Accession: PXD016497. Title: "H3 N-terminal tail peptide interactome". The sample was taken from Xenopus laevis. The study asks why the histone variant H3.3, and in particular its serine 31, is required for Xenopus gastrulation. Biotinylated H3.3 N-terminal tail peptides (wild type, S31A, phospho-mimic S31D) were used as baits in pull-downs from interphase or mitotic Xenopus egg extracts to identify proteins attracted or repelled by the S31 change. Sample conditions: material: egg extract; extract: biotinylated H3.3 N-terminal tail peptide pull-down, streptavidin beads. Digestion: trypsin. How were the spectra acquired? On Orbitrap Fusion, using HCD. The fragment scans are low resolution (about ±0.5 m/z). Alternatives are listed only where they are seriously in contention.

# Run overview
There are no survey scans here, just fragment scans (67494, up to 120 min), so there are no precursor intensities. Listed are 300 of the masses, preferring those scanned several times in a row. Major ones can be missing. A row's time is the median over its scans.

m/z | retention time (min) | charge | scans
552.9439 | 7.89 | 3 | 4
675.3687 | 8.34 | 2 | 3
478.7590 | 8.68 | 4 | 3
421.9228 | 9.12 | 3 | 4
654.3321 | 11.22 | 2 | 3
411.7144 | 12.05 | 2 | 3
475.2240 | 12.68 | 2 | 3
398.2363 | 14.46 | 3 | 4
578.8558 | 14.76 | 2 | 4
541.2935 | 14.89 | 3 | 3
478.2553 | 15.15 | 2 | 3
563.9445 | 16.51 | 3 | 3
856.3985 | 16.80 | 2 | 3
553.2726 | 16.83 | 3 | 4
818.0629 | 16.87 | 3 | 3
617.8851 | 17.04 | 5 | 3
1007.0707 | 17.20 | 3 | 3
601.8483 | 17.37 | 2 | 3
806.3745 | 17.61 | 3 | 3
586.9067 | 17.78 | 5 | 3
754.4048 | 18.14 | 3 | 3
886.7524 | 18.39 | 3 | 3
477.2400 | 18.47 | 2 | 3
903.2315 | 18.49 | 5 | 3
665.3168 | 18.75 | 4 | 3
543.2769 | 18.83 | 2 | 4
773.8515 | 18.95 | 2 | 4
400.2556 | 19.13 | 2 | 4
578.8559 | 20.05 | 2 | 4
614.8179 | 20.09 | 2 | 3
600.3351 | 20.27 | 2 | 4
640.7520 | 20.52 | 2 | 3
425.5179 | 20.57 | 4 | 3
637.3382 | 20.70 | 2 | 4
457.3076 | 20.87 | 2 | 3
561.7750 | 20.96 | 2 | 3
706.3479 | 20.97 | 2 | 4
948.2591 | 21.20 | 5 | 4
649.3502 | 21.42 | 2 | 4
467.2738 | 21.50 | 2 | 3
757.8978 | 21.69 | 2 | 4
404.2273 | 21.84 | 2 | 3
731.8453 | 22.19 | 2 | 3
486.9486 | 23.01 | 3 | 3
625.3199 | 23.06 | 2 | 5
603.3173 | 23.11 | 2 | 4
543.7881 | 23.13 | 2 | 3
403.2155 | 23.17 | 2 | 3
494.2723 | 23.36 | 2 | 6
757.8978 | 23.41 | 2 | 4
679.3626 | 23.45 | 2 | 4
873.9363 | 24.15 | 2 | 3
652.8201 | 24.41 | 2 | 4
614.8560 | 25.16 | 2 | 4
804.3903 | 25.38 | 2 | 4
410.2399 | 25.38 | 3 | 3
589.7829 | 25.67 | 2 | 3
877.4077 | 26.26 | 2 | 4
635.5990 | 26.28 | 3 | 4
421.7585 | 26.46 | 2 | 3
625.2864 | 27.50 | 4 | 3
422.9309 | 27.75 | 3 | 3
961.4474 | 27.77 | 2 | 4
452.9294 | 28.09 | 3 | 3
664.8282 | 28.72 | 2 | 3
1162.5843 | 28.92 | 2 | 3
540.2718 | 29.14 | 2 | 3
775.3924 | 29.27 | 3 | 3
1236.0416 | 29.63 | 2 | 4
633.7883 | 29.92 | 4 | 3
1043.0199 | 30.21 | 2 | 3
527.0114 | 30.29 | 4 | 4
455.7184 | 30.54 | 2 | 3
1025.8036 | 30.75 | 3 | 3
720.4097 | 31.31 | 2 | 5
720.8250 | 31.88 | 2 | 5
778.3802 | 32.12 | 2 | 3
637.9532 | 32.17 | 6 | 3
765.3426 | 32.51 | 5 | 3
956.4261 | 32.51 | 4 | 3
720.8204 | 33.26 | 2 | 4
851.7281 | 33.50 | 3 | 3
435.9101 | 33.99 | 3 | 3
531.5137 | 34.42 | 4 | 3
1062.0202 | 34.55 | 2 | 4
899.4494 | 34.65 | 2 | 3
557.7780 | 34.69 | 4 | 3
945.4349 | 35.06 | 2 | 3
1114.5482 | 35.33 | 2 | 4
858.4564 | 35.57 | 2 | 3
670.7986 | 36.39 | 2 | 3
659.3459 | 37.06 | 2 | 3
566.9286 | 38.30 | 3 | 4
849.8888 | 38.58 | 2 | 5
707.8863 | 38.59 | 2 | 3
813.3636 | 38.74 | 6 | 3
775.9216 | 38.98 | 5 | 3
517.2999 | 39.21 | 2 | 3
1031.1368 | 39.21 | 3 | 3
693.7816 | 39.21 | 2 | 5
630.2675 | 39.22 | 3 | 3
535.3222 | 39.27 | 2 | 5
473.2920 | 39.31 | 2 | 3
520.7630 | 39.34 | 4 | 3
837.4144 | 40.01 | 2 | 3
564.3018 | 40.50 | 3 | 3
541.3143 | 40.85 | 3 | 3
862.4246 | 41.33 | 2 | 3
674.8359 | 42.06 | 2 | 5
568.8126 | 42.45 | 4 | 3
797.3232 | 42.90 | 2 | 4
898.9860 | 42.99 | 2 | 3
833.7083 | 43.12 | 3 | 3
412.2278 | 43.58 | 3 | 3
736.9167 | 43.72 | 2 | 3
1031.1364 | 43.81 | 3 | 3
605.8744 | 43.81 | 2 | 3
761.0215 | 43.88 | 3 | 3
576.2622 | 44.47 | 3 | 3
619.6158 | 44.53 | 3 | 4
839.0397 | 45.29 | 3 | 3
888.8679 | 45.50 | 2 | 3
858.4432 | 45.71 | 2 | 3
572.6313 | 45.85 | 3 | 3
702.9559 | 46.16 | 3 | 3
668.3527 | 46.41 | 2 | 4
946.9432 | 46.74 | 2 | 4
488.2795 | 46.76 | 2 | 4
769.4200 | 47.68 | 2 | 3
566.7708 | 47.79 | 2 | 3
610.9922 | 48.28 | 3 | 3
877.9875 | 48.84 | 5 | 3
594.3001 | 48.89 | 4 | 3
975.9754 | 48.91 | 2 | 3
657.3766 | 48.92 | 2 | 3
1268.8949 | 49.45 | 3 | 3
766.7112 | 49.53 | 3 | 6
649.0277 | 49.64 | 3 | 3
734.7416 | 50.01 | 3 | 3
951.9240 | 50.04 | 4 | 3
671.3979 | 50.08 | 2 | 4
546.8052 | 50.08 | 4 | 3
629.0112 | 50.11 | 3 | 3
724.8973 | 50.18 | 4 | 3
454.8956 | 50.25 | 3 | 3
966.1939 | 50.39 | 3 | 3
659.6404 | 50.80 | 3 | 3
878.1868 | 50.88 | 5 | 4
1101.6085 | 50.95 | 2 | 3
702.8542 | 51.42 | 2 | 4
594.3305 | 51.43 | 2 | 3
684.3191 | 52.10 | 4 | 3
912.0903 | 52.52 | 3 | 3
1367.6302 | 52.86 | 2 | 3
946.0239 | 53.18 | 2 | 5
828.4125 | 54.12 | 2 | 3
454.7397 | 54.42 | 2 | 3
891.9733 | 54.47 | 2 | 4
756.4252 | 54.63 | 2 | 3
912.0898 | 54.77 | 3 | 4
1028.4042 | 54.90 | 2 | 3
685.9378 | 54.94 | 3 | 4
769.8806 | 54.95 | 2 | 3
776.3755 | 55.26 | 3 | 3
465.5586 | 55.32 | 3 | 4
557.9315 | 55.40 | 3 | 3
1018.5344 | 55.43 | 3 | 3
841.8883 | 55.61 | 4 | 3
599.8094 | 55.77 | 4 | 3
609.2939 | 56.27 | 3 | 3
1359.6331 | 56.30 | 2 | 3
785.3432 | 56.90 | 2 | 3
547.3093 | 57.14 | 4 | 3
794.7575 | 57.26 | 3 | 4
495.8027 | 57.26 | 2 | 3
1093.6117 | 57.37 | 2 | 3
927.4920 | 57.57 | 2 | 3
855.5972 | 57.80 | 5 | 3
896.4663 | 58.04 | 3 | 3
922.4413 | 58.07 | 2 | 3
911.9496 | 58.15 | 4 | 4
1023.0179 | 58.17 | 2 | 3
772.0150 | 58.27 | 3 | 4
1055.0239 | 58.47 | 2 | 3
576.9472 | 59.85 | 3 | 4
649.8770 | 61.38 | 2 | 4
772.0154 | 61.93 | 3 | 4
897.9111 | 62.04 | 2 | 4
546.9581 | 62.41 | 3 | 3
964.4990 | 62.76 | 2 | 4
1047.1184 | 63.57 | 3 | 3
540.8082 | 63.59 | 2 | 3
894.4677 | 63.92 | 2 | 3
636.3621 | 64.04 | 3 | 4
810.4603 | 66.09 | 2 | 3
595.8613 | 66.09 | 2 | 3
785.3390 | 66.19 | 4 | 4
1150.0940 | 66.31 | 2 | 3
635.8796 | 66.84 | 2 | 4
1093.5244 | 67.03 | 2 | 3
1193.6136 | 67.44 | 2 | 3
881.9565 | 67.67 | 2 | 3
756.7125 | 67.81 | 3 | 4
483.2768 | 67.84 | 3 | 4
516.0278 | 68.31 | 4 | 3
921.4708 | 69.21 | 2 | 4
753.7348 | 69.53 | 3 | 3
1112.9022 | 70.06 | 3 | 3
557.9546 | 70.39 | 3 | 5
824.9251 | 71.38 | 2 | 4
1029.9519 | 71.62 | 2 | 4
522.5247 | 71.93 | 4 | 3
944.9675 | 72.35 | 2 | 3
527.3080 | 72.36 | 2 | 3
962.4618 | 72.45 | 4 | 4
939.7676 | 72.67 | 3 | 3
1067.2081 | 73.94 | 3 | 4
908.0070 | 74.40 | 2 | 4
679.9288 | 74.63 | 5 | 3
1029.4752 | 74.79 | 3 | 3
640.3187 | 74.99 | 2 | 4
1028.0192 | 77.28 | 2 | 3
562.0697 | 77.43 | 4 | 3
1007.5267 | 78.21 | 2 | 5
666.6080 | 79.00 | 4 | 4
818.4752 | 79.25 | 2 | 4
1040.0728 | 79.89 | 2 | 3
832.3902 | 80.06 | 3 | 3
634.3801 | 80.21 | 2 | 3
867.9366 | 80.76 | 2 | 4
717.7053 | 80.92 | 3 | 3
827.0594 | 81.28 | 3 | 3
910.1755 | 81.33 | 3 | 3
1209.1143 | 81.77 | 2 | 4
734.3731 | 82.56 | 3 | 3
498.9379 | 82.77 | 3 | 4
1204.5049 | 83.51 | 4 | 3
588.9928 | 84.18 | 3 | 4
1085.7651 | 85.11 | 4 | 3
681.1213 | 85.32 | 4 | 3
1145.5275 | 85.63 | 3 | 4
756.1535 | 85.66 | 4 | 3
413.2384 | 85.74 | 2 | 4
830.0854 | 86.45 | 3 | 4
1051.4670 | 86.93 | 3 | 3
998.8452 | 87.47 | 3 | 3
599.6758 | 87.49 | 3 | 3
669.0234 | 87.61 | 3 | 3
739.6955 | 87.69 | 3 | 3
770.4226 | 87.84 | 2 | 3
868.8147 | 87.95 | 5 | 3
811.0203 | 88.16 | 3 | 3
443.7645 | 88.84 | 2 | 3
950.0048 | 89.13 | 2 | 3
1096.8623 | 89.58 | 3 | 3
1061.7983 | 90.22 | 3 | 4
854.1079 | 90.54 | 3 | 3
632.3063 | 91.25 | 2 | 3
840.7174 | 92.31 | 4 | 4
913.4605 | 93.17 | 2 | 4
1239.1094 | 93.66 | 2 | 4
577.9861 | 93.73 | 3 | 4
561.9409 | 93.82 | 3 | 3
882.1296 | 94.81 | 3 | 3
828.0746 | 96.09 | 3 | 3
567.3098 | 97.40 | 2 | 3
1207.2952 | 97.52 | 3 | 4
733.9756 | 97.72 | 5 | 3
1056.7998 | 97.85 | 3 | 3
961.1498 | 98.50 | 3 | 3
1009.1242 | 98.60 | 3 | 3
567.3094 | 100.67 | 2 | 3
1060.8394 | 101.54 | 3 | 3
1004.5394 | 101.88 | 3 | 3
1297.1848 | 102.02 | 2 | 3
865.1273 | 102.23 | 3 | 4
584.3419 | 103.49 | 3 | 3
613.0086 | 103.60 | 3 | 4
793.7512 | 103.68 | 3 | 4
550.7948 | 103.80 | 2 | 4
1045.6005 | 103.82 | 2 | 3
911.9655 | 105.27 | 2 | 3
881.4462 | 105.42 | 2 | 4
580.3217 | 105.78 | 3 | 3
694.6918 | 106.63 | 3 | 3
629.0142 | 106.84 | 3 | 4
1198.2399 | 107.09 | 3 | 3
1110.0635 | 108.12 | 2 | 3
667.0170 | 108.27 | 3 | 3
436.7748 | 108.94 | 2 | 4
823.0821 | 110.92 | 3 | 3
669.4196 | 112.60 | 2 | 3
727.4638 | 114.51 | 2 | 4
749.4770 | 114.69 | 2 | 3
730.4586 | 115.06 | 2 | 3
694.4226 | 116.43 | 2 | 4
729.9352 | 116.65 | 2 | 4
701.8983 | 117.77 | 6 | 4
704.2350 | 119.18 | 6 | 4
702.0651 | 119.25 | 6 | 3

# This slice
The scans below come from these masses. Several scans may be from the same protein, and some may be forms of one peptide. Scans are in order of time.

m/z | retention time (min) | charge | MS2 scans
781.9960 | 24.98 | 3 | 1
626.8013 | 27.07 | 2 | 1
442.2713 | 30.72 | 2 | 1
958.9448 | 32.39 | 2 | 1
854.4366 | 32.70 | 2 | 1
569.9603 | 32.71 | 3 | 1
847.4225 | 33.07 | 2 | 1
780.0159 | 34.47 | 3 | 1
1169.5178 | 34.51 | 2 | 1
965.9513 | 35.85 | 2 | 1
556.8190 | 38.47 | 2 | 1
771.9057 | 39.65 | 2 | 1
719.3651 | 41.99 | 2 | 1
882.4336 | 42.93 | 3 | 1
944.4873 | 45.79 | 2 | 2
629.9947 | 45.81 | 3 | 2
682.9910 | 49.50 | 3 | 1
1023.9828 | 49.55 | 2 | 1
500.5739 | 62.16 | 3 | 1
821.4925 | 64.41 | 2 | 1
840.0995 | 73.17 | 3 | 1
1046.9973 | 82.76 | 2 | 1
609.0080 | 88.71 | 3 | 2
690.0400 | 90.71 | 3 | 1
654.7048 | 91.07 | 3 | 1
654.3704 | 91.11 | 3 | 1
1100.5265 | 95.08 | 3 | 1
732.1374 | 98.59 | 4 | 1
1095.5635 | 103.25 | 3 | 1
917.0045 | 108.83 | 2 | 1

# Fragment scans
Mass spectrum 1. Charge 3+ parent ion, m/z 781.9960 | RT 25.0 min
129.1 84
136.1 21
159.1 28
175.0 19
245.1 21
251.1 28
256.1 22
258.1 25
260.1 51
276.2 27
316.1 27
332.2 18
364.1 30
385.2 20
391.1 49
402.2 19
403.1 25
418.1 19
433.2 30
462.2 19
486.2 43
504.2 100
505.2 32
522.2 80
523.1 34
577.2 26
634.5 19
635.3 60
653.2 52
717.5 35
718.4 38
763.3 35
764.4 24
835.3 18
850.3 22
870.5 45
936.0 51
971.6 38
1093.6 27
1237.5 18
Peptide call: ASDEAMASDTKEEETGTEWEK - 0.99
Protein: a variant or close relative of Clathrin light chain (cltb.S, A0A8J1MQ88)
Marked peaks:
129.1 84 y1-18
136.1 21 none
159.1 28 none
175.0 19 none
245.1 21 none
251.1 28 none
256.1 22 b3-18
258.1 25 y2-18
260.1 51 none
276.2 27 y2
316.1 27 none
332.2 18 none
364.1 30 none
385.2 20 b4-18
391.1 49 none
402.2 19 none
403.1 25 b4
418.1 19 none
433.2 30 none
462.2 19 y3
486.2 43 none
504.2 100 none
505.2 32 none
522.2 80 none
523.1 34 none
577.2 26 a6
634.5 19 none
635.3 60 none
653.2 52 none
717.5 35 none
718.4 38 none
763.3 35 b8
764.4 24 none
835.3 18 y14(2+)
850.3 22 y7
870.5 45 y15(2+)
936.0 51 y16(2+)
971.6 38 y17(2+)
1093.6 27 y19(2+)
1237.5 18 y10

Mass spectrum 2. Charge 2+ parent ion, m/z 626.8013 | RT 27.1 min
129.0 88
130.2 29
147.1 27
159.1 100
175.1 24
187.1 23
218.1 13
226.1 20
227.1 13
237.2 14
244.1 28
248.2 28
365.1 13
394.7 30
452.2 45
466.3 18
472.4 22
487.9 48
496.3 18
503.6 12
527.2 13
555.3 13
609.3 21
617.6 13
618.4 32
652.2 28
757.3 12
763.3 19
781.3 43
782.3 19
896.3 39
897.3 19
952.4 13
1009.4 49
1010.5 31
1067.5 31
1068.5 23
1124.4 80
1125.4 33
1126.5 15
Peptide call: KDLDEWYQR - 0.99
Protein: Clathrin light chain (cltb.S, A0A8J1MQ88)
Marked peaks:
129.0 88 none
130.2 29 none
147.1 27 none
159.1 100 imm(W)
175.1 24 y1
187.1 23 none
218.1 13 none
226.1 20 b2-18
227.1 13 none
237.2 14 none
244.1 28 b2
248.2 28 none
365.1 13 none
394.7 30 none
452.2 45 none
466.3 18 y3
472.4 22 none
487.9 48 none
496.3 18 y7-18(2+)
503.6 12 none
527.2 13 none
555.3 13 none
609.3 21 none
617.6 13 precursor-18(2+)
618.4 32 none
652.2 28 y4
757.3 12 none
763.3 19 y5-18
781.3 43 y5
782.3 19 y5 isotope
896.3 39 y6
897.3 19 y6 isotope
952.4 13 none
1009.4 49 y7
1010.5 31 y7 isotope
1067.5 31 none
1068.5 23 none
1124.4 80 y8
1125.4 33 y8 isotope
1126.5 15 none

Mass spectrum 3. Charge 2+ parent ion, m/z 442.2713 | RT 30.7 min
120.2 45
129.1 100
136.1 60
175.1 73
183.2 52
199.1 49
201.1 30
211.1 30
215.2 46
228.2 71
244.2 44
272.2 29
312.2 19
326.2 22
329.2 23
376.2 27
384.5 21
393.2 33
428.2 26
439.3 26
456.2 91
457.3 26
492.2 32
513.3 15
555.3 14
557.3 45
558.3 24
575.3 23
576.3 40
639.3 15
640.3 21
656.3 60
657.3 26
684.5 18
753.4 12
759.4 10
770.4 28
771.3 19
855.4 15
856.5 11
Peptide call: LNVTPLAR - 0.95
Protein: Acetyl-CoA acetyltransferase A, mitochondrial (acat1-a, Q6NU46) (or a close relative)
Marked peaks:
120.2 45 none
129.1 100 none
136.1 60 none
175.1 73 y1
183.2 52 none
199.1 49 none
201.1 30 none
211.1 30 b2-17
215.2 46 none
228.2 71 b2
244.2 44 none
272.2 29 none
312.2 19 none
326.2 22 none
329.2 23 y6(2+)
376.2 27 none
384.5 21 none
393.2 33 none
428.2 26 b4
439.3 26 none
456.2 91 y4
457.3 26 y4 isotope
492.2 32 none
513.3 15 none
555.3 14 none
557.3 45 y5
558.3 24 none
575.3 23 none
576.3 40 none
639.3 15 y6-17
640.3 21 none
656.3 60 y6
657.3 26 y6 isotope
684.5 18 none
753.4 12 y7-17
759.4 10 none
770.4 28 y7
771.3 19 none
855.4 15 none
856.5 11 none

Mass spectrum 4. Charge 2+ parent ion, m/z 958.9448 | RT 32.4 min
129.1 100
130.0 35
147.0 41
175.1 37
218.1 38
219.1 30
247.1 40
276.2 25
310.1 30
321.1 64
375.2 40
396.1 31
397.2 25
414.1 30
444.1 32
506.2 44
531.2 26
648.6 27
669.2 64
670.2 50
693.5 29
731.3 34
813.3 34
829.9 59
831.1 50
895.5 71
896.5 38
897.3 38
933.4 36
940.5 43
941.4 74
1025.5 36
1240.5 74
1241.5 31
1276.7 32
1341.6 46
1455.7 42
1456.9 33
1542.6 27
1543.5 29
Peptide call: VFQSNTSQEQVYNACAK - 0.99
Protein: Kinesin-like protein (kif5b.L, A0A1L8FVE2)
Marked peaks:
129.1 100 y1-18
130.0 35 none
147.0 41 y1
175.1 37 none
218.1 38 y2
219.1 30 none
247.1 40 b2
276.2 25 none
310.1 30 none
321.1 64 y3
375.2 40 b3
396.1 31 none
397.2 25 none
414.1 30 none
444.1 32 b4-18
506.2 44 y5
531.2 26 none
648.6 27 none
669.2 64 y6
670.2 50 none
693.5 29 none
731.3 34 none
813.3 34 none
829.9 59 none
831.1 50 none
895.5 71 none
896.5 38 none
897.3 38 none
933.4 36 none
940.5 43 none
941.4 74 none
1025.5 36 y9
1240.5 74 y11
1241.5 31 y11 isotope
1276.7 32 none
1341.6 46 y12
1455.7 42 y13
1456.9 33 y13 isotope
1542.6 27 y14
1543.5 29 y14 isotope

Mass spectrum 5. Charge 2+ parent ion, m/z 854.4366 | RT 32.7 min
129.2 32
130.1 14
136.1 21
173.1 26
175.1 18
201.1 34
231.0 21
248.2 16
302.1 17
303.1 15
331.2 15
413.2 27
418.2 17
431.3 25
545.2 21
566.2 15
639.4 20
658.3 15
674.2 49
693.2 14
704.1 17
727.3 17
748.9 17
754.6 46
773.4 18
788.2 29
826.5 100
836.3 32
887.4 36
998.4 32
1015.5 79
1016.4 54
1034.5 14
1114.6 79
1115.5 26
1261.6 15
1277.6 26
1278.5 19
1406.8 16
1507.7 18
Peptide call: SLTEYVQNVEQNKR - 0.99
Protein: a variant or close relative of Kinesin-like protein (kif5b.L, A0A1L8FVE2)
Marked peaks:
129.2 32 none
130.1 14 none
136.1 21 imm(Y)
173.1 26 a2
175.1 18 y1
201.1 34 b2
231.0 21 none
248.2 16 none
302.1 17 b3
303.1 15 none
331.2 15 none
413.2 27 b4-18
418.2 17 none
431.3 25 b4
545.2 21 y4
566.2 15 a5
639.4 20 y10(2+)
658.3 15 none
674.2 49 y5
693.2 14 b6
704.1 17 y11(2+)
727.3 17 none
748.9 17 none
754.6 46 y12(2+)
773.4 18 y6
788.2 29 none
826.5 100 none
836.3 32 none
887.4 36 y7
998.4 32 y8-17
1015.5 79 y8
1016.4 54 y8 isotope
1034.5 14 b9
1114.6 79 y9
1115.5 26 y9 isotope
1261.6 15 none
1277.6 26 y10
1278.5 19 y10 isotope
1406.8 16 y11
1507.7 18 y12

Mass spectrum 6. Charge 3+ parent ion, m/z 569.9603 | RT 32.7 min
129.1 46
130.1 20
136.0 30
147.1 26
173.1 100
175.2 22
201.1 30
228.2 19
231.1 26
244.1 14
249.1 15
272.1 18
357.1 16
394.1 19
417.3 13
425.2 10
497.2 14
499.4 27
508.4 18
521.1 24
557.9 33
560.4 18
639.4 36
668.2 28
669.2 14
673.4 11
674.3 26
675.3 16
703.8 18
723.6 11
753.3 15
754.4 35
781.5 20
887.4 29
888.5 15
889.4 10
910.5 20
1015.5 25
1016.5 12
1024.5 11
Same neutral mass as scan 5, in a different charge state and at about the same time. The peaks in common include scan 5's b2, y1, y5, y7, y8, y10(2+) and y12(2+).
Peptide call: SLTEYVQNVEQNKR - 0.99
Protein: a variant or close relative of Kinesin-like protein (kif5b.L, A0A1L8FVE2)
Marked peaks:
129.1 46 none
130.1 20 none
136.0 30 imm(Y)
147.1 26 none
173.1 100 a2
175.2 22 y1
201.1 30 b2
228.2 19 none
231.1 26 none
244.1 14 none
249.1 15 none
272.1 18 none
357.1 16 none
394.1 19 none
417.3 13 y3
425.2 10 none
497.2 14 none
499.4 27 y8-18(2+)
508.4 18 y8(2+)
521.1 24 none
557.9 33 y9(2+)
560.4 18 none
639.4 36 y10(2+)
668.2 28 none
669.2 14 none
673.4 11 none
674.3 26 y5
675.3 16 none
703.8 18 y11(2+) or b12(2+)
723.6 11 none
753.3 15 none
754.4 35 y12(2+)
781.5 20 none
887.4 29 y7
888.5 15 y7 isotope
889.4 10 none
910.5 20 none
1015.5 25 y8
1016.5 12 y8 isotope
1024.5 11 none

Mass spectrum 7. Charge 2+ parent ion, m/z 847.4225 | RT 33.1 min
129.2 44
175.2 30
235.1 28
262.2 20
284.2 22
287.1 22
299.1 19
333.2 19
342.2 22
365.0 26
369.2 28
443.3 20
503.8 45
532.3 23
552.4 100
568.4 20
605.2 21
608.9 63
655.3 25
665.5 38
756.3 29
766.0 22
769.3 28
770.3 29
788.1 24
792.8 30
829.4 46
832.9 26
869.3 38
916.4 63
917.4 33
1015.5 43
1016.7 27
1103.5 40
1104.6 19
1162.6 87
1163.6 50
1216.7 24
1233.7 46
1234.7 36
Peptide call: SGTSQAFVFNSGLNHK - 0.99
Protein: C3H1-type domain-containing protein (XELAEV_18045148mg, A0A974C054)
Marked peaks:
129.2 44 none
175.2 30 none
235.1 28 none
262.2 20 none
284.2 22 y2
287.1 22 none
299.1 19 none
333.2 19 b4
342.2 22 none
365.0 26 none
369.2 28 none
443.3 20 none
503.8 45 none
532.3 23 b6
552.4 100 none
568.4 20 y5
605.2 21 none
608.9 63 none
655.3 25 y6
665.5 38 none
756.3 29 none
766.0 22 none
769.3 28 y7
770.3 29 none
788.1 24 none
792.8 30 none
829.4 46 none
832.9 26 none
869.3 38 none
916.4 63 y8
917.4 33 y8 isotope
1015.5 43 y9
1016.7 27 y9 isotope
1103.5 40 none
1104.6 19 none
1162.6 87 y10
1163.6 50 y10 isotope
1216.7 24 none
1233.7 46 y11
1234.7 36 y11 isotope

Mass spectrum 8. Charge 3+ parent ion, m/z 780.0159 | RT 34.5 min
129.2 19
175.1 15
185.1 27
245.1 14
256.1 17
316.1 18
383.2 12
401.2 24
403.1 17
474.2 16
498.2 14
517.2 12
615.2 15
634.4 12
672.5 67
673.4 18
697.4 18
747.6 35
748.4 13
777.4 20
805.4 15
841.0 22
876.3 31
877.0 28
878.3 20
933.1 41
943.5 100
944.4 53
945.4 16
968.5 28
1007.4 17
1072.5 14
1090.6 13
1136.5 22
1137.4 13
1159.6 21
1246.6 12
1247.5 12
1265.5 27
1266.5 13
Peptide call: ASDEALAADTKEEETGTEWER - 0.99
Protein: Clathrin light chain (cltb.S, A0A8J1MQ88)
Marked peaks:
129.2 19 none
175.1 15 y1
185.1 27 none
245.1 14 none
256.1 17 b3-18
316.1 18 none
383.2 12 none
401.2 24 none
403.1 17 b4
474.2 16 b5
498.2 14 none
517.2 12 none
615.2 15 none
634.4 12 none
672.5 67 none
673.4 18 none
697.4 18 y11(2+)
747.6 35 y12(2+)
748.4 13 none
777.4 20 y6
805.4 15 y13(2+)
841.0 22 y14(2+)
876.3 31 y15(2+)
877.0 28 none
878.3 20 y7
933.1 41 y16(2+)
943.5 100 none
944.4 53 none
945.4 16 none
968.5 28 y17(2+)
1007.4 17 y8
1072.5 14 none
1090.6 13 y19(2+)
1136.5 22 y9
1137.4 13 y9 isotope
1159.6 21 none
1246.6 12 none
1247.5 12 y10-18
1265.5 27 y10
1266.5 13 y10 isotope

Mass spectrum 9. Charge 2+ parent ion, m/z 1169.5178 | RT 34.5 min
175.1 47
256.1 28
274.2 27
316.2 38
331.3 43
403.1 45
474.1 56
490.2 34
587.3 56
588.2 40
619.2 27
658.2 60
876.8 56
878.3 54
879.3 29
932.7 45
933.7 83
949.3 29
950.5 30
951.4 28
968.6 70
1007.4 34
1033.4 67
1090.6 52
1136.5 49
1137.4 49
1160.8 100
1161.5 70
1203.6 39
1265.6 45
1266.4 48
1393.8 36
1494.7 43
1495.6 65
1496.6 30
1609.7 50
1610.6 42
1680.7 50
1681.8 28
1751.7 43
Same neutral mass as scan 8, in a different charge state and at about the same time. The peaks in common include scan 8's y1, y7, y8, y9, y10, y15(2+), y17(2+) and y19(2+).
Peptide call: ASDEALAADTKEEETGTEWER - 0.99
Protein: Clathrin light chain (cltb.S, A0A8J1MQ88)
Marked peaks:
175.1 47 y1
256.1 28 b3-18
274.2 27 b3
316.2 38 none
331.3 43 none
403.1 45 b4
474.1 56 b5
490.2 34 y3
587.3 56 b6
588.2 40 none
619.2 27 y4
658.2 60 b7
876.8 56 y15(2+)
878.3 54 y7
879.3 29 y7 isotope
932.7 45 none
933.7 83 none
949.3 29 none
950.5 30 none
951.4 28 none
968.6 70 y17(2+)
1007.4 34 y8
1033.4 67 y18(2+)
1090.6 52 y19(2+)
1136.5 49 y9
1137.4 49 none
1160.8 100 precursor-18(2+)
1161.5 70 precursor-17(2+)
1203.6 39 none
1265.6 45 y10
1266.4 48 none
1393.8 36 y11
1494.7 43 y12
1495.6 65 none
1496.6 30 none
1609.7 50 y13
1610.6 42 y13 isotope
1680.7 50 y14
1681.8 28 y14 isotope
1751.7 43 y15

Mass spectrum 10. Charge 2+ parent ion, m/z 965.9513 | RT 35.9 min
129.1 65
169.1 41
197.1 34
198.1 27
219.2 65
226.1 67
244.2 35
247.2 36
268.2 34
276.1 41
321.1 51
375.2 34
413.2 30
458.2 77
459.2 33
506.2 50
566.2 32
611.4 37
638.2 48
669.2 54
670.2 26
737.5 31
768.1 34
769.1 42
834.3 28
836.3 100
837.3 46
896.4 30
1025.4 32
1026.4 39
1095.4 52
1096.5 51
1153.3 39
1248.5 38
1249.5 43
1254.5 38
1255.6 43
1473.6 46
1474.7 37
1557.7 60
Peptide call: VFQSNTTQEQVYNACAK - 0.99
Protein: a variant or close relative of Kinesin-like protein (kif5b.L, A0A1L8FVE2)
Marked peaks:
129.1 65 y1-18
169.1 41 none
197.1 34 none
198.1 27 none
219.2 65 a2
226.1 67 none
244.2 35 none
247.2 36 b2
268.2 34 none
276.1 41 none
321.1 51 y3
375.2 34 b3
413.2 30 none
458.2 77 none
459.2 33 none
506.2 50 y5
566.2 32 none
611.4 37 none
638.2 48 none
669.2 54 y6
670.2 26 y6 isotope
737.5 31 none
768.1 34 none
769.1 42 none
834.3 28 y15-18(2+) or y15-17(2+)
836.3 100 none
837.3 46 none
896.4 30 y8
1025.4 32 y9
1026.4 39 none
1095.4 52 none
1096.5 51 none
1153.3 39 y10
1248.5 38 none
1249.5 43 none
1254.5 38 y11
1255.6 43 none
1473.6 46 none
1474.7 37 none
1557.7 60 none

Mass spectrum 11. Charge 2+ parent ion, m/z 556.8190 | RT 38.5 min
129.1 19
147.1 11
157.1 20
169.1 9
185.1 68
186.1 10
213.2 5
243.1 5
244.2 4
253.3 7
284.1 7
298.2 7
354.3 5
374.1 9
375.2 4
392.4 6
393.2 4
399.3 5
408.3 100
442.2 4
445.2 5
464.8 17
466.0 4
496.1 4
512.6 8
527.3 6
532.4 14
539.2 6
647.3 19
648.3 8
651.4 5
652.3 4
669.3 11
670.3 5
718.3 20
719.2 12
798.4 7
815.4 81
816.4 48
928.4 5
Peptide call: LALPADSANIK - 0.99
Protein: Cullin-5 (cul5.S, A0A8J0UMA4)
Marked peaks:
129.1 19 y1-18
147.1 11 y1
157.1 20 a2
169.1 9 none
185.1 68 b2
186.1 10 none
213.2 5 none
243.1 5 y2-17
244.2 4 none
253.3 7 none
284.1 7 none
298.2 7 b3
354.3 5 none
374.1 9 y3
375.2 4 none
392.4 6 none
393.2 4 none
399.3 5 none
408.3 100 y8(2+)
442.2 4 none
445.2 5 y4
464.8 17 y9(2+)
466.0 4 none
496.1 4 none
512.6 8 none
527.3 6 none
532.4 14 y5
539.2 6 none
647.3 19 y6
648.3 8 y6 isotope
651.4 5 none
652.3 4 none
669.3 11 none
670.3 5 none
718.3 20 y7
719.2 12 none
798.4 7 y8-17
815.4 81 y8
816.4 48 y8 isotope
928.4 5 y9

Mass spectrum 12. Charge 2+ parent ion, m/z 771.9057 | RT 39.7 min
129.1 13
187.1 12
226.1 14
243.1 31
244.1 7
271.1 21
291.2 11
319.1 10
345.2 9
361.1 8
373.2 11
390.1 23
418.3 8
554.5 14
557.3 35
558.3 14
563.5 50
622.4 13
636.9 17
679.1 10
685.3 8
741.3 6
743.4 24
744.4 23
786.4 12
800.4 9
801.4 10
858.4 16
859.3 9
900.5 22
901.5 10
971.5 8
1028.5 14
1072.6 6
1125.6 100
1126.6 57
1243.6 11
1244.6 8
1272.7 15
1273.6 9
Peptide call: GGGVFPQNTQPVSVR - 0.99
Protein: a variant or close relative of Kinesin-like protein (kif5b.L, A0A1L8FVE2)
Marked peaks:
129.1 13 none
187.1 12 none
226.1 14 none
243.1 31 a4
244.1 7 none
271.1 21 b4
291.2 11 none
319.1 10 none
345.2 9 none
361.1 8 y3
373.2 11 none
390.1 23 a5
418.3 8 b5
554.5 14 y10-18(2+)
557.3 35 y5
558.3 14 y5 isotope
563.5 50 y10(2+)
622.4 13 none
636.9 17 y11(2+)
679.1 10 none
685.3 8 y6
741.3 6 none
743.4 24 y14(2+)
744.4 23 none
786.4 12 y7
800.4 9 none
801.4 10 none
858.4 16 b9
859.3 9 b9 isotope
900.5 22 y8
901.5 10 y8 isotope
971.5 8 none
1028.5 14 y9
1072.6 6 none
1125.6 100 y10
1126.6 57 y10 isotope
1243.6 11 none
1244.6 8 none
1272.7 15 y11
1273.6 9 y11 isotope

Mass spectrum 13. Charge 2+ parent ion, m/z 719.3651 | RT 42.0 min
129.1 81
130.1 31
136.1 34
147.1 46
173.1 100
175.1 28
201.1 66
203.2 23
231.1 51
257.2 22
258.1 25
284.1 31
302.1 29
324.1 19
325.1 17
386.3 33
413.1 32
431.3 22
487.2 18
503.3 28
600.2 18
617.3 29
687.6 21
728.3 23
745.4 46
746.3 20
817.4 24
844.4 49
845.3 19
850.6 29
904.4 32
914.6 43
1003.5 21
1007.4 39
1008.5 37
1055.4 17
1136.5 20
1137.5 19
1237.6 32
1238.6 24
Peptide call: SLTEYVQNVEQK - 0.99
Protein: Kinesin-like protein (kif5b.L, A0A1L8FVE2)
Marked peaks:
129.1 81 y1-18
130.1 31 none
136.1 34 imm(Y)
147.1 46 y1
173.1 100 a2
175.1 28 none
201.1 66 b2
203.2 23 none
231.1 51 none
257.2 22 y2-18
258.1 25 y2-17
284.1 31 b3-18
302.1 29 b3
324.1 19 none
325.1 17 none
386.3 33 none
413.1 32 b4-18
431.3 22 b4
487.2 18 none
503.3 28 y4
600.2 18 none
617.3 29 y5
687.6 21 none
728.3 23 y6-17
745.4 46 y6
746.3 20 y6 isotope
817.4 24 none
844.4 49 y7
845.3 19 y7 isotope
850.6 29 none
904.4 32 none
914.6 43 none
1003.5 21 none
1007.4 39 y8
1008.5 37 none
1055.4 17 none
1136.5 20 y9
1137.5 19 none
1237.6 32 y10
1238.6 24 y10 isotope

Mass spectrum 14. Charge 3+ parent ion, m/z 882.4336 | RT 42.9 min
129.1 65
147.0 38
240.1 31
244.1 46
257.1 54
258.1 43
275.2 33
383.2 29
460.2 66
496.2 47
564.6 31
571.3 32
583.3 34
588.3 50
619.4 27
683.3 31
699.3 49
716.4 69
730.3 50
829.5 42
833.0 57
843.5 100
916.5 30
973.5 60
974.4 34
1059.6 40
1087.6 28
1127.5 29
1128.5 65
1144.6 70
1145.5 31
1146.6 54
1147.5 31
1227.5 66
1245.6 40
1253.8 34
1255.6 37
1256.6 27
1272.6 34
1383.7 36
Peptide call: STGHLSFITDSVQQGNGSLQQGQQK - 0.99
Protein: C2H2-type domain-containing protein (sp1.S, A0A974HWH2)
Marked peaks:
129.1 65 y1-18
147.0 38 y1
240.1 31 none
244.1 46 none
257.1 54 y2-18
258.1 43 none
275.2 33 y2
383.2 29 b4
460.2 66 y4
496.2 47 b5
564.6 31 none
571.3 32 none
583.3 34 b6
588.3 50 y5
619.4 27 none
683.3 31 none
699.3 49 none
716.4 69 y6
730.3 50 b7
829.5 42 y7
833.0 57 none
843.5 100 b8
916.5 30 y8
973.5 60 y9
974.4 34 y9 isotope
1059.6 40 b10
1087.6 28 y10
1127.5 29 y11-17
1128.5 65 b11-18
1144.6 70 y11
1145.5 31 y11 isotope
1146.6 54 b11
1147.5 31 b11 isotope
1227.5 66 none
1245.6 40 b12
1253.8 34 none
1255.6 37 none
1256.6 27 none
1272.6 34 y12
1383.7 36 none

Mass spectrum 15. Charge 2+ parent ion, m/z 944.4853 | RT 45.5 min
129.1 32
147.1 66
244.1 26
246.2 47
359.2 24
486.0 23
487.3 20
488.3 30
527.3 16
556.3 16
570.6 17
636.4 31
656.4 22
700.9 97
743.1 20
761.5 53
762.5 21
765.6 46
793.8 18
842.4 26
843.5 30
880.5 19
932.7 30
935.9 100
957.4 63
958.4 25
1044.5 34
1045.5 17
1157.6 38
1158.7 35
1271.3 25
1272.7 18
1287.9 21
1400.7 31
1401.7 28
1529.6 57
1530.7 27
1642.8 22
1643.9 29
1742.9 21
Peptide call: RQLEESVDSLNEELVK - 0.99
Protein: Kinesin-like protein (kif5b.L, A0A1L8FVE2)
Marked peaks:
129.1 32 a1
147.1 66 y1
244.1 26 none
246.2 47 y2
359.2 24 y3
486.0 23 none
487.3 20 none
488.3 30 y4
527.3 16 b4
556.3 16 none
570.6 17 none
636.4 31 b11(2+)
656.4 22 b5
700.9 97 b12(2+)
743.1 20 none
761.5 53 none
762.5 21 none
765.6 46 b13(2+)
793.8 18 y14-18(2+) or y14-17(2+)
842.4 26 b7
843.5 30 none
880.5 19 none
932.7 30 none
935.9 100 none
957.4 63 b8
958.4 25 b8 isotope
1044.5 34 b9
1045.5 17 b9 isotope
1157.6 38 b10
1158.7 35 b10 isotope
1271.3 25 none
1272.7 18 none
1287.9 21 none
1400.7 31 b12
1401.7 28 b12 isotope
1529.6 57 b13
1530.7 27 b13 isotope
1642.8 22 b14
1643.9 29 none
1742.9 21 none

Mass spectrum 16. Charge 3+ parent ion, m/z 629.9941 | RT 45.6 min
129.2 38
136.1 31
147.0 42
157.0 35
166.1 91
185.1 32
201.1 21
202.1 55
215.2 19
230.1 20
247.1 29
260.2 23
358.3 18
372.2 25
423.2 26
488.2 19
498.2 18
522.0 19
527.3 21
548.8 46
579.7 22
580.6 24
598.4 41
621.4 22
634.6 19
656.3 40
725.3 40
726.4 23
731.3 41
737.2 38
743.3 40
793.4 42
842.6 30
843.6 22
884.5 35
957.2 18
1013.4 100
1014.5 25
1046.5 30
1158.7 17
Same neutral mass as scan 15, at another charge and at about the same time. Recurring here: that scan's b4, b5, y1 and y4.
Peptide call: RQLEESVDSLNEELVK - 0.99
Protein: Kinesin-like protein (kif5b.L, A0A1L8FVE2)
Marked peaks:
129.2 38 a1 or y1-18
136.1 31 none
147.0 42 y1
157.0 35 none
166.1 91 none
185.1 32 none
201.1 21 none
202.1 55 none
215.2 19 none
230.1 20 none
247.1 29 none
260.2 23 none
358.3 18 none
372.2 25 b6(2+)
423.2 26 y7(2+)
488.2 19 y4
498.2 18 none
522.0 19 none
527.3 21 b4
548.8 46 none
579.7 22 b10(2+)
580.6 24 none
598.4 41 none
621.4 22 none
634.6 19 none
656.3 40 b5
725.3 40 b6-18
726.4 23 b6-18 isotope
731.3 41 y6
737.2 38 none
743.3 40 b6
793.4 42 none
842.6 30 none
843.6 22 none
884.5 35 none
957.2 18 none
1013.4 100 none
1014.5 25 none
1046.5 30 y9
1158.7 17 none

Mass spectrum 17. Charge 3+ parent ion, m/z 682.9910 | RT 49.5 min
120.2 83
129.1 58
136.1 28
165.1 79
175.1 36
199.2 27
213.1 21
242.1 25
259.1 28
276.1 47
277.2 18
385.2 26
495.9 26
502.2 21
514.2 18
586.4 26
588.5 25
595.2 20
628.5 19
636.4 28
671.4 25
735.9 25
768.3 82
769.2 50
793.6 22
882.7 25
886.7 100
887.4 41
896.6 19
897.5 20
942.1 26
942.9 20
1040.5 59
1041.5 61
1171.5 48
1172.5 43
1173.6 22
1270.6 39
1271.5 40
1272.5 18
Peptide call: FQGEDTVVMGSKPYAFDR - 0.99
Protein: a variant or close relative of Kinesin-like protein (kif5b.L, A0A1L8FVE2)
Marked peaks:
120.2 83 imm(F)
129.1 58 none
136.1 28 imm(Y)
165.1 79 none
175.1 36 y1
199.2 27 none
213.1 21 none
242.1 25 none
259.1 28 b2-17
276.1 47 b2
277.2 18 none
385.2 26 y6(2+) or y10-18(3+)
495.9 26 none
502.2 21 none
514.2 18 none
586.4 26 y10(2+)
588.5 25 none
595.2 20 none
628.5 19 none
636.4 28 none
671.4 25 y5
735.9 25 y13(2+)
768.3 82 y6
769.2 50 y6 isotope
793.6 22 y14(2+)
882.7 25 none
886.7 100 y16(2+)
887.4 41 none
896.6 19 y7
897.5 20 none
942.1 26 none
942.9 20 none
1040.5 59 y9
1041.5 61 none
1171.5 48 y10
1172.5 43 y10 isotope
1173.6 22 none
1270.6 39 y11
1271.5 40 none
1272.5 18 none

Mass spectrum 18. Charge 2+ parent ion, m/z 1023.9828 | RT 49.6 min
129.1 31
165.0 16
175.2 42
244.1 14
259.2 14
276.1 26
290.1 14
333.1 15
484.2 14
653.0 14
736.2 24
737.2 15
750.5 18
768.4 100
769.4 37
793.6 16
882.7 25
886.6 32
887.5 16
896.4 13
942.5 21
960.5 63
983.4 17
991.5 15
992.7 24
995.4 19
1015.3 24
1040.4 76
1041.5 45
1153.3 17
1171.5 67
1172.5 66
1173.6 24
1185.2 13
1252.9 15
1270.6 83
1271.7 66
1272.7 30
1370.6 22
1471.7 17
The same neutral mass as scan 17, in a different charge state and at about the same time. The peaks in common include scan 17's y6, y7, y9, y10, y11, y13(2+), y14(2+) and y16(2+).
Peptide call: FQGEDTVVMGSKPYAFDR - 0.99
Protein: a variant or close relative of Kinesin-like protein (kif5b.L, A0A1L8FVE2)
Marked peaks:
129.1 31 none
165.0 16 none
175.2 42 y1
244.1 14 none
259.2 14 b2-17
276.1 26 b2
290.1 14 y2
333.1 15 b3
484.2 14 none
653.0 14 none
736.2 24 y13(2+)
737.2 15 none
750.5 18 none
768.4 100 y6
769.4 37 y6 isotope
793.6 16 y14(2+)
882.7 25 none
886.6 32 y16(2+)
887.5 16 none
896.4 13 y7
942.5 21 none
960.5 63 none
983.4 17 y8
991.5 15 none
992.7 24 none
995.4 19 none
1015.3 24 none
1040.4 76 y9
1041.5 45 y9 isotope
1153.3 17 none
1171.5 67 y10
1172.5 66 none
1173.6 24 none
1185.2 13 none
1252.9 15 none
1270.6 83 y11
1271.7 66 y11 isotope
1272.7 30 none
1370.6 22 none
1471.7 17 none

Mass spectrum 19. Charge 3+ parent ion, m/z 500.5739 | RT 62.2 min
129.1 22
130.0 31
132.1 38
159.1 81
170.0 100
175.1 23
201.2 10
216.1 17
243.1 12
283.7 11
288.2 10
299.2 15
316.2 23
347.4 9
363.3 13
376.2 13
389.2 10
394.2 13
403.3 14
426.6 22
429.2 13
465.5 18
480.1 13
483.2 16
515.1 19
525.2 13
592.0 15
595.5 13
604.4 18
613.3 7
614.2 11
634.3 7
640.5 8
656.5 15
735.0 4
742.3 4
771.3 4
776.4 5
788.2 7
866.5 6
Peptide call: none found

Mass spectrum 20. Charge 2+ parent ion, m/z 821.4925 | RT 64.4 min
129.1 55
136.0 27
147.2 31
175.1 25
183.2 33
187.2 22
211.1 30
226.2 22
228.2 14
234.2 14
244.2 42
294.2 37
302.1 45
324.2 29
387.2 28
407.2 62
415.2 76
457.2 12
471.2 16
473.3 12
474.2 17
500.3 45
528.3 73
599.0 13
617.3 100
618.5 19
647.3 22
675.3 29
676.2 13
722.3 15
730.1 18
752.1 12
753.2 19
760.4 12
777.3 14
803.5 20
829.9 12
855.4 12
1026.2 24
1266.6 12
Peptide call: none found

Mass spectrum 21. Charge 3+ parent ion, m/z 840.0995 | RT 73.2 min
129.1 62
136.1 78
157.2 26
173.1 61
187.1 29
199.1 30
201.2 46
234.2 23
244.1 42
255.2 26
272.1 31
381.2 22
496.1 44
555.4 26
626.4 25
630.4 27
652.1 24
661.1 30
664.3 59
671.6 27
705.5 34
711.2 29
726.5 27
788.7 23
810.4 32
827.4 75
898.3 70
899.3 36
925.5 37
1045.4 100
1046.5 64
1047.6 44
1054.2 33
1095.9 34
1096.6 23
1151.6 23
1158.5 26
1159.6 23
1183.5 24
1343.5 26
Peptide call: AIVKDVLEGYNGTIFAYGQTSSGK - 0.90
Protein: Kinesin-like protein (kif5b.L, A0A1L8FVE2)
Marked peaks:
129.1 62 y1-18
136.1 78 imm(Y)
157.2 26 a2
173.1 61 none
187.1 29 y2-17
199.1 30 none
201.2 46 none
234.2 23 none
244.1 42 none
255.2 26 b5-18(2+)
272.1 31 none
381.2 22 none
496.1 44 none
555.4 26 none
626.4 25 b6
630.4 27 y12(2+) or b12(2+)
652.1 24 none
661.1 30 none
664.3 59 y7
671.6 27 none
705.5 34 none
711.2 29 none
726.5 27 none
788.7 23 none
810.4 32 none
827.4 75 y8
898.3 70 y9
899.3 36 y9 isotope
925.5 37 b9
1045.4 100 y10
1046.5 64 y10 isotope
1047.6 44 none
1054.2 33 y20(2+)
1095.9 34 none
1096.6 23 none
1151.6 23 none
1158.5 26 y11
1159.6 23 y11 isotope
1183.5 24 none
1343.5 26 none

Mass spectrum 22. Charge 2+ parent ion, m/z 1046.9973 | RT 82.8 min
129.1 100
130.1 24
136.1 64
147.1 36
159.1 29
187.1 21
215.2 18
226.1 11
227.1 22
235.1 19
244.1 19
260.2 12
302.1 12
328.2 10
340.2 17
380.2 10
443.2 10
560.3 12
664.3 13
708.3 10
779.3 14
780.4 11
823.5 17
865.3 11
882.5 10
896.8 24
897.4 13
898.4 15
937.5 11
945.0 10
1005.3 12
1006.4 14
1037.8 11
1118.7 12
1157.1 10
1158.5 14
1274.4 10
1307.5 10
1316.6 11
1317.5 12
Peptide call: DVLDGYNGTIFAYGQTSSGK - 0.90
Protein: a variant or close relative of Kinesin-like protein (kif5b.L, A0A1L8FVE2)
Marked peaks:
129.1 100 y1-18
130.1 24 none
136.1 64 imm(Y)
147.1 36 y1
159.1 29 none
187.1 21 a2 or y2-17
215.2 18 b2
226.1 11 none
227.1 22 none
235.1 19 none
244.1 19 none
260.2 12 none
302.1 12 none
328.2 10 b3
340.2 17 none
380.2 10 none
443.2 10 b4
560.3 12 none
664.3 13 y7
708.3 10 none
779.3 14 none
780.4 11 none
823.5 17 none
865.3 11 none
882.5 10 none
896.8 24 none
897.4 13 none
898.4 15 y9
937.5 11 none
945.0 10 none
1005.3 12 none
1006.4 14 none
1037.8 11 precursor-18(2+)
1118.7 12 none
1157.1 10 none
1158.5 14 y11
1274.4 10 none
1307.5 10 none
1316.6 11 y13
1317.5 12 none

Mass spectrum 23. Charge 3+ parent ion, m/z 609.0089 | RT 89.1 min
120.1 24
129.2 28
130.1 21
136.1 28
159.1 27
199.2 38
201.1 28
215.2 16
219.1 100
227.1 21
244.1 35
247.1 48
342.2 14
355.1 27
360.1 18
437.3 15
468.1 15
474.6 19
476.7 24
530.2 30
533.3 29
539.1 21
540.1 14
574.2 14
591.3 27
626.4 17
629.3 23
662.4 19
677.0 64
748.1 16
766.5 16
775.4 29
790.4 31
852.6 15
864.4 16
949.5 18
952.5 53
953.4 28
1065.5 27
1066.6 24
Peptide call: FVLITWIGEHVGGLQR - 0.99
Protein: Coactosin-like protein (cotl1.L, Q7ZWM5)
Marked peaks:
120.1 24 imm(F)
129.2 28 none
130.1 21 none
136.1 28 none
159.1 27 imm(W)
199.2 38 none
201.1 28 none
215.2 16 none
219.1 100 a2
227.1 21 none
244.1 35 none
247.1 48 b2
342.2 14 b3-18
355.1 27 none
360.1 18 b3
437.3 15 b7(2+)
468.1 15 none
474.6 19 none
476.7 24 y9(2+)
530.2 30 y5
533.3 29 y10(2+)
539.1 21 none
540.1 14 none
574.2 14 b5
591.3 27 none
626.4 17 y11(2+)
629.3 23 y6
662.4 19 none
677.0 64 y12(2+) or b12(2+)
748.1 16 none
766.5 16 y7
775.4 29 none
790.4 31 y14(2+)
852.6 15 none
864.4 16 none
949.5 18 none
952.5 53 y9
953.4 28 y9 isotope
1065.5 27 y10
1066.6 24 none

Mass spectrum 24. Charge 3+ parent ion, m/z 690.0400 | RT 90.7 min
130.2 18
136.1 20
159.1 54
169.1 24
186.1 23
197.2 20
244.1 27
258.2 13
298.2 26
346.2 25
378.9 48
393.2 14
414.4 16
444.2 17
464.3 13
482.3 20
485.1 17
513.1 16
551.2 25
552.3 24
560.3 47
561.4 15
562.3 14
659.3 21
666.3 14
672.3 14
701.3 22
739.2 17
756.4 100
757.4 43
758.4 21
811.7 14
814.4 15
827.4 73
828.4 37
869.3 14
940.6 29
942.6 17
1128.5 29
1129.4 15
Peptide call: AAWDSGLIANEIAPVTIAQK - 0.90
Protein: Acetyl-CoA acetyltransferase A, mitochondrial (acat1-a, Q6NU46) (or a close relative)
Marked peaks:
130.2 18 y1-17
136.1 20 none
159.1 54 imm(W)
169.1 24 none
186.1 23 none
197.2 20 none
244.1 27 none
258.2 13 y2-17
298.2 26 none
346.2 25 y3
378.9 48 y7(2+)
393.2 14 none
414.4 16 y8(2+)
444.2 17 b4
464.3 13 none
482.3 20 none
485.1 17 none
513.1 16 none
551.2 25 none
552.3 24 none
560.3 47 y5
561.4 15 y5 isotope
562.3 14 none
659.3 21 y6
666.3 14 none
672.3 14 none
701.3 22 b7
739.2 17 none
756.4 100 y7
757.4 43 y7 isotope
758.4 21 none
811.7 14 none
814.4 15 b8
827.4 73 y8
828.4 37 y8 isotope
869.3 14 none
940.6 29 y9
942.6 17 none
1128.5 29 b11
1129.4 15 b11 isotope

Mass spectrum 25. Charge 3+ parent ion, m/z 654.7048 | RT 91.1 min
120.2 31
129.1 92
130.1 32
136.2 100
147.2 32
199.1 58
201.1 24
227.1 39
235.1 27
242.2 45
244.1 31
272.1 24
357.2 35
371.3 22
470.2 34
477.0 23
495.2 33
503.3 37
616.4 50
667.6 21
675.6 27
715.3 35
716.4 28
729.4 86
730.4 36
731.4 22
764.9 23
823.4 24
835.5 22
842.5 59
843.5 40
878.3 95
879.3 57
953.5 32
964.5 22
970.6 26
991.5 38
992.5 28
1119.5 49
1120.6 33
Peptide call: KLAESDAYLQILIDQIK as its M+1 isotope - 0.99
Protein: Oxysterol-binding protein (osbpl9.S, A0A8J1KJB1)
Marked peaks:
120.2 31 none
129.1 92 y1-18
130.1 32 none
136.2 100 imm(Y)
147.2 32 y1
199.1 58 none
201.1 24 none
227.1 39 none
235.1 27 none
242.2 45 b2
244.1 31 none
272.1 24 none
357.2 35 none
371.3 22 none
470.2 34 none
477.0 23 y8-18(2+)
495.2 33 none
503.3 37 y4
616.4 50 y5
667.6 21 none
675.6 27 none
715.3 35 b7
716.4 28 none
729.4 86 y6
730.4 36 y6 isotope
731.4 22 none
764.9 23 none
823.4 24 none
835.5 22 none
842.5 59 y7
843.5 40 y7 isotope
878.3 95 b8
879.3 57 b8 isotope
953.5 32 none
964.5 22 none
970.6 26 y8
991.5 38 b9
992.5 28 b9 isotope
1119.5 49 b10
1120.6 33 b10 isotope

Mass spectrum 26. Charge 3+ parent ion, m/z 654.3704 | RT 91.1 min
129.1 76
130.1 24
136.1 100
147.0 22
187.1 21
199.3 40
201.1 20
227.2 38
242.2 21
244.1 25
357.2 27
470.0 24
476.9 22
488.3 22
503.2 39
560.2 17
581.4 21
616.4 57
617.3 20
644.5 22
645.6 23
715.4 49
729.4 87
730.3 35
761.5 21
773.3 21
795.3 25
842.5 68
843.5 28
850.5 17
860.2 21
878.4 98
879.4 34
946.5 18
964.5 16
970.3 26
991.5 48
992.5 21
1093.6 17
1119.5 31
Peptide call: KLAESDAYLQILIDQIK - 0.99
Protein: Oxysterol-binding protein (osbpl9.S, A0A8J1KJB1)
Marked peaks:
129.1 76 y1-18
130.1 24 none
136.1 100 imm(Y)
147.0 22 y1
187.1 21 none
199.3 40 none
201.1 20 none
227.2 38 none
242.2 21 b2
244.1 25 none
357.2 27 none
470.0 24 none
476.9 22 y8-18(2+)
488.3 22 none
503.2 39 y4
560.2 17 b10(2+)
581.4 21 none
616.4 57 y5
617.3 20 y5 isotope
644.5 22 none
645.6 23 none
715.4 49 b7
729.4 87 y6
730.3 35 y6 isotope
761.5 21 none
773.3 21 none
795.3 25 none
842.5 68 y7
843.5 28 y7 isotope
850.5 17 none
860.2 21 y15(2+)
878.4 98 b8
879.4 34 b8 isotope
946.5 18 none
964.5 16 none
970.3 26 none
991.5 48 b9
992.5 21 b9 isotope
1093.6 17 none
1119.5 31 b10

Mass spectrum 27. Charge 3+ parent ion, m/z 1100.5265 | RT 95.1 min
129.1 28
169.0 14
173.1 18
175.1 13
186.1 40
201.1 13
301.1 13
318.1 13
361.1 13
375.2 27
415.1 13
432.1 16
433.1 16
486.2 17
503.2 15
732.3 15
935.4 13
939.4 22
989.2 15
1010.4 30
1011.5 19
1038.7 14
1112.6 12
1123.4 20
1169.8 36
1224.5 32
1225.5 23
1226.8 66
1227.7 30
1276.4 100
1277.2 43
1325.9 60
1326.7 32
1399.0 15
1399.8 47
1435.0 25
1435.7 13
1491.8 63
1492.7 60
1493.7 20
Peptide call: ANMDAFVVDNFVNNEKPAVTLASNFTDAER - 0.99
Protein: a variant or close relative of Kinesin-like protein (kif5b.L, A0A1L8FVE2)
Marked peaks:
129.1 28 none
169.0 14 b2-17
173.1 18 none
175.1 13 y1
186.1 40 b2
201.1 13 none
301.1 13 none
318.1 13 none
361.1 13 none
375.2 27 y3
415.1 13 b4-17
432.1 16 b4
433.1 16 none
486.2 17 b5-17
503.2 15 b5
732.3 15 b7-17
935.4 13 a9
939.4 22 y8
989.2 15 y18(2+) or b18(2+)
1010.4 30 y9
1011.5 19 y9 isotope
1038.7 14 y19(2+) or b19(2+)
1112.6 12 none
1123.4 20 y10
1169.8 36 none
1224.5 32 y11 or b11
1225.5 23 none
1226.8 66 y22(2+)
1227.7 30 none
1276.4 100 y23(2+)
1277.2 43 none
1325.9 60 y24(2+)
1326.7 32 none
1399.0 15 y25(2+)
1399.8 47 none
1435.0 25 y26(2+)
1435.7 13 none
1491.8 63 y14
1492.7 60 y14 isotope
1493.7 20 none

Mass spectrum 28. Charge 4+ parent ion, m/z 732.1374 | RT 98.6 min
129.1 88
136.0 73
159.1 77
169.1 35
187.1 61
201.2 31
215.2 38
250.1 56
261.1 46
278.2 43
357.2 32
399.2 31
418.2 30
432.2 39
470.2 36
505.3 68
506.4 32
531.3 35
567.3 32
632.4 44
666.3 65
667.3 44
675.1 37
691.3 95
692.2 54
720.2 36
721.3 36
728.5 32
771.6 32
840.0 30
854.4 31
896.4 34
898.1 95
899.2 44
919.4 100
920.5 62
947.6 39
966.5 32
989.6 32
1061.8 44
Peptide call: VKELPVPAENMDKVEDVLDLWSGTLK - 0.99
Protein: Centrosomal protein POC5 (poc5, Q6DFB7)
Marked peaks:
129.1 88 none
136.0 73 none
159.1 77 imm(W)
169.1 35 none
187.1 61 none
201.2 31 none
215.2 38 none
250.1 56 none
261.1 46 none
278.2 43 none
357.2 32 b3
399.2 31 none
418.2 30 y4
432.2 39 none
470.2 36 b4
505.3 68 y5
506.4 32 none
531.3 35 none
567.3 32 b5
632.4 44 none
666.3 65 b6
667.3 44 none
675.1 37 none
691.3 95 y6
692.2 54 y6 isotope
720.2 36 none
721.3 36 none
728.5 32 none
771.6 32 none
840.0 30 none
854.4 31 none
896.4 34 none
898.1 95 b16(2+)
899.2 44 none
919.4 100 y8
920.5 62 y8 isotope
947.6 39 b17(2+)
966.5 32 none
989.6 32 none
1061.8 44 b19(2+)

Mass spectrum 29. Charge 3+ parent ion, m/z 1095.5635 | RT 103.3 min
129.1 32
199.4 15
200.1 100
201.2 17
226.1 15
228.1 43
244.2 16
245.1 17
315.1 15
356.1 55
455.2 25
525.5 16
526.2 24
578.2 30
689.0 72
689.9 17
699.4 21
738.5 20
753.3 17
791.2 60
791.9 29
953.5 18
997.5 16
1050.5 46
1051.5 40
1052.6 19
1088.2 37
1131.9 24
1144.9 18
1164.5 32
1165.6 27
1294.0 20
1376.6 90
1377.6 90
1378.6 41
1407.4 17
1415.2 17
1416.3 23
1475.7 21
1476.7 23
Peptide call: NIQVDEANLLTWQGLIVPDNPPYDKGAFR as its M+1 isotope - 0.75; alternatively NIQVDEANLLTWQGLIVPDN[Deamidated]PPYDKGAFR - 0.05; alternatively NIQVDEANLLTWQ[Deamidated]GLIVPDNPPYDKGAFR - 0.05
Protein: E2 ubiquitin-conjugating enzyme (ube2l3.L, Q4QR35)
Marked peaks, taking the likeliest candidate:
129.1 32 none
199.4 15 none
200.1 100 a2
201.2 17 none
226.1 15 none
228.1 43 b2
244.2 16 none
245.1 17 none
315.1 15 none
356.1 55 b3
455.2 25 b4
525.5 16 none
526.2 24 y9(2+)
578.2 30 y5
689.0 72 y12(2+)
689.9 17 none
699.4 21 b6
738.5 20 y13(2+)
753.3 17 b7-17
791.2 60 none
791.9 29 b14(2+)
953.5 18 y8
997.5 16 b9
1050.5 46 y9
1051.5 40 none
1052.6 19 none
1088.2 37 none
1131.9 24 none
1144.9 18 none
1164.5 32 y10
1165.6 27 y10 isotope
1294.0 20 none
1376.6 90 y12
1377.6 90 y12 isotope
1378.6 41 none
1407.4 17 none
1415.2 17 y25(2+)
1416.3 23 none
1475.7 21 y13
1476.7 23 y13 isotope

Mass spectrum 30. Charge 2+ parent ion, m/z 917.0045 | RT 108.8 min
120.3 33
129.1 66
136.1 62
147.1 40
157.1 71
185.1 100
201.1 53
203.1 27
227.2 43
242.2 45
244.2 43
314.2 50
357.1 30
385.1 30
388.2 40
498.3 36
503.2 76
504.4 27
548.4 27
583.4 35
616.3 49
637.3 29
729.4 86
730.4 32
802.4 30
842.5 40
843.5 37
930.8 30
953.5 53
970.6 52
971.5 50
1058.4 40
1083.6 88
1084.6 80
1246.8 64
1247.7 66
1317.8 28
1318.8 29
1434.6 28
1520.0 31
Compared with scan 26, the neutral mass is about 128.09 Da lighter. Shared peaks include that scan's y1, y4, y5, y6 and y7.
Peptide call: LAESDAYLQILIDQIK - 0.99
Protein: Oxysterol-binding protein (osbpl9.S, A0A8J1KJB1)
Marked peaks:
120.3 33 none
129.1 66 y1-18
136.1 62 imm(Y)
147.1 40 y1
157.1 71 a2
185.1 100 b2
201.1 53 none
203.1 27 none
227.2 43 none
242.2 45 y2-18
244.2 43 none
314.2 50 b3
357.1 30 none
385.1 30 none
388.2 40 y3
498.3 36 b5-18
503.2 76 y4
504.4 27 y4 isotope
548.4 27 none
583.4 35 none
616.3 49 y5
637.3 29 none
729.4 86 y6
730.4 32 y6 isotope
802.4 30 none
842.5 40 y7
843.5 37 none
930.8 30 none
953.5 53 none
970.6 52 y8
971.5 50 none
1058.4 40 none
1083.6 88 y9
1084.6 80 none
1246.8 64 y10
1247.7 66 none
1317.8 28 y11
1318.8 29 none
1434.6 28 none
1520.0 31 y13

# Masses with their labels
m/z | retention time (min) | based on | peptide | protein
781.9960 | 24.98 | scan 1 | ASDEAMASDTKEEETGTEWEK | a variant or close relative of cltb.S
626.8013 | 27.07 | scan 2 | KDLDEWYQR | cltb.S
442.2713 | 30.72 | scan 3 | LNVTPLAR | acat1-a (or a close relative)
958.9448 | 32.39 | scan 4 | VFQSNTSQEQVYNACAK | kif5b.L
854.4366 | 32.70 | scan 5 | SLTEYVQNVEQNKR | a variant or close relative of kif5b.L
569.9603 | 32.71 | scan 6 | SLTEYVQNVEQNKR | a variant or close relative of kif5b.L
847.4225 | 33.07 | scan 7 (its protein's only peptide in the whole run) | SGTSQAFVFNSGLNHK | C3H1-type domain-containing protein (A0A974C054) (rests on one peptide)
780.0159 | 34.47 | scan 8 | ASDEALAADTKEEETGTEWER | cltb.S
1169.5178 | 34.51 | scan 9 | ASDEALAADTKEEETGTEWER | cltb.S
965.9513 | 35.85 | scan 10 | VFQSNTTQEQVYNACAK | a variant or close relative of kif5b.L
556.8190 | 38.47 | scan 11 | LALPADSANIK | cul5.S
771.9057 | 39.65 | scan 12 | GGGVFPQNTQPVSVR | a variant or close relative of kif5b.L
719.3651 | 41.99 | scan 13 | SLTEYVQNVEQK | kif5b.L
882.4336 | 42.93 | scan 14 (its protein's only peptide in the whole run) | STGHLSFITDSVQQGNGSLQQGQQK | sp1.S (rests on one peptide)
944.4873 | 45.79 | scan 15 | RQLEESVDSLNEELVK | kif5b.L
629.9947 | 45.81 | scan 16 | RQLEESVDSLNEELVK | kif5b.L
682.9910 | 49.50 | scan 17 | FQGEDTVVMGSKPYAFDR | a variant or close relative of kif5b.L
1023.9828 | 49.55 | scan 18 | FQGEDTVVMGSKPYAFDR | a variant or close relative of kif5b.L
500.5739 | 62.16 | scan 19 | no label | -
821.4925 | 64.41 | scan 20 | no label | -
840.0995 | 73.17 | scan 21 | AIVKDVLEGYNGTIFAYGQTSSGK | kif5b.L
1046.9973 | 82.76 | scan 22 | DVLDGYNGTIFAYGQTSSGK | a variant or close relative of kif5b.L
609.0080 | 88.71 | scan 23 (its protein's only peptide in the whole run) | FVLITWIGEHVGGLQR | cotl1.L (rests on one peptide)
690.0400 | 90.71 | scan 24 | AAWDSGLIANEIAPVTIAQK | acat1-a (or a close relative)
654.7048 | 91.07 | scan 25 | KLAESDAYLQILIDQIK as its M+1 isotope | osbpl9.S
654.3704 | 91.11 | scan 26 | KLAESDAYLQILIDQIK | osbpl9.S
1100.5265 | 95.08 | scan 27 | ANMDAFVVDNFVNNEKPAVTLASNFTDAER | a variant or close relative of kif5b.L
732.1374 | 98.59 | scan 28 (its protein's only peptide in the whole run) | VKELPVPAENMDKVEDVLDLWSGTLK | poc5 (rests on one peptide)
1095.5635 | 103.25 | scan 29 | NIQVDEANLLTWQGLIVPDNPPYDKGAFR as its M+1 isotope (modification uncertain) | ube2l3.L
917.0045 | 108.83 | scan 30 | LAESDAYLQILIDQIK | osbpl9.S

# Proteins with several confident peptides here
- Scans 1, 2, 8 and 9: 3 peptides of Clathrin light chain (cltb.S, A0A8J1MQ88) or of its close relatives.
- Scans 3 and 24: 2 peptides of Acetyl-CoA acetyltransferase A, mitochondrial (acat1-a, Q6NU46). These scans cover residues 217-236 and 297-304 of its 420 residues. Each could also come from a close relative.
- Scans 4, 5, 6, 10, 12, 13, 15, 16, 17, 18, 21, 22 and 27: 10 peptides of Kinesin-like protein (kif5b.L, A0A1L8FVE2) or of its close relatives.
- Scans 25, 26 and 30: 2 peptides of Oxysterol-binding protein (osbpl9.S, A0A8J1KJB1). These scans cover residues 136-152 of its 757 residues.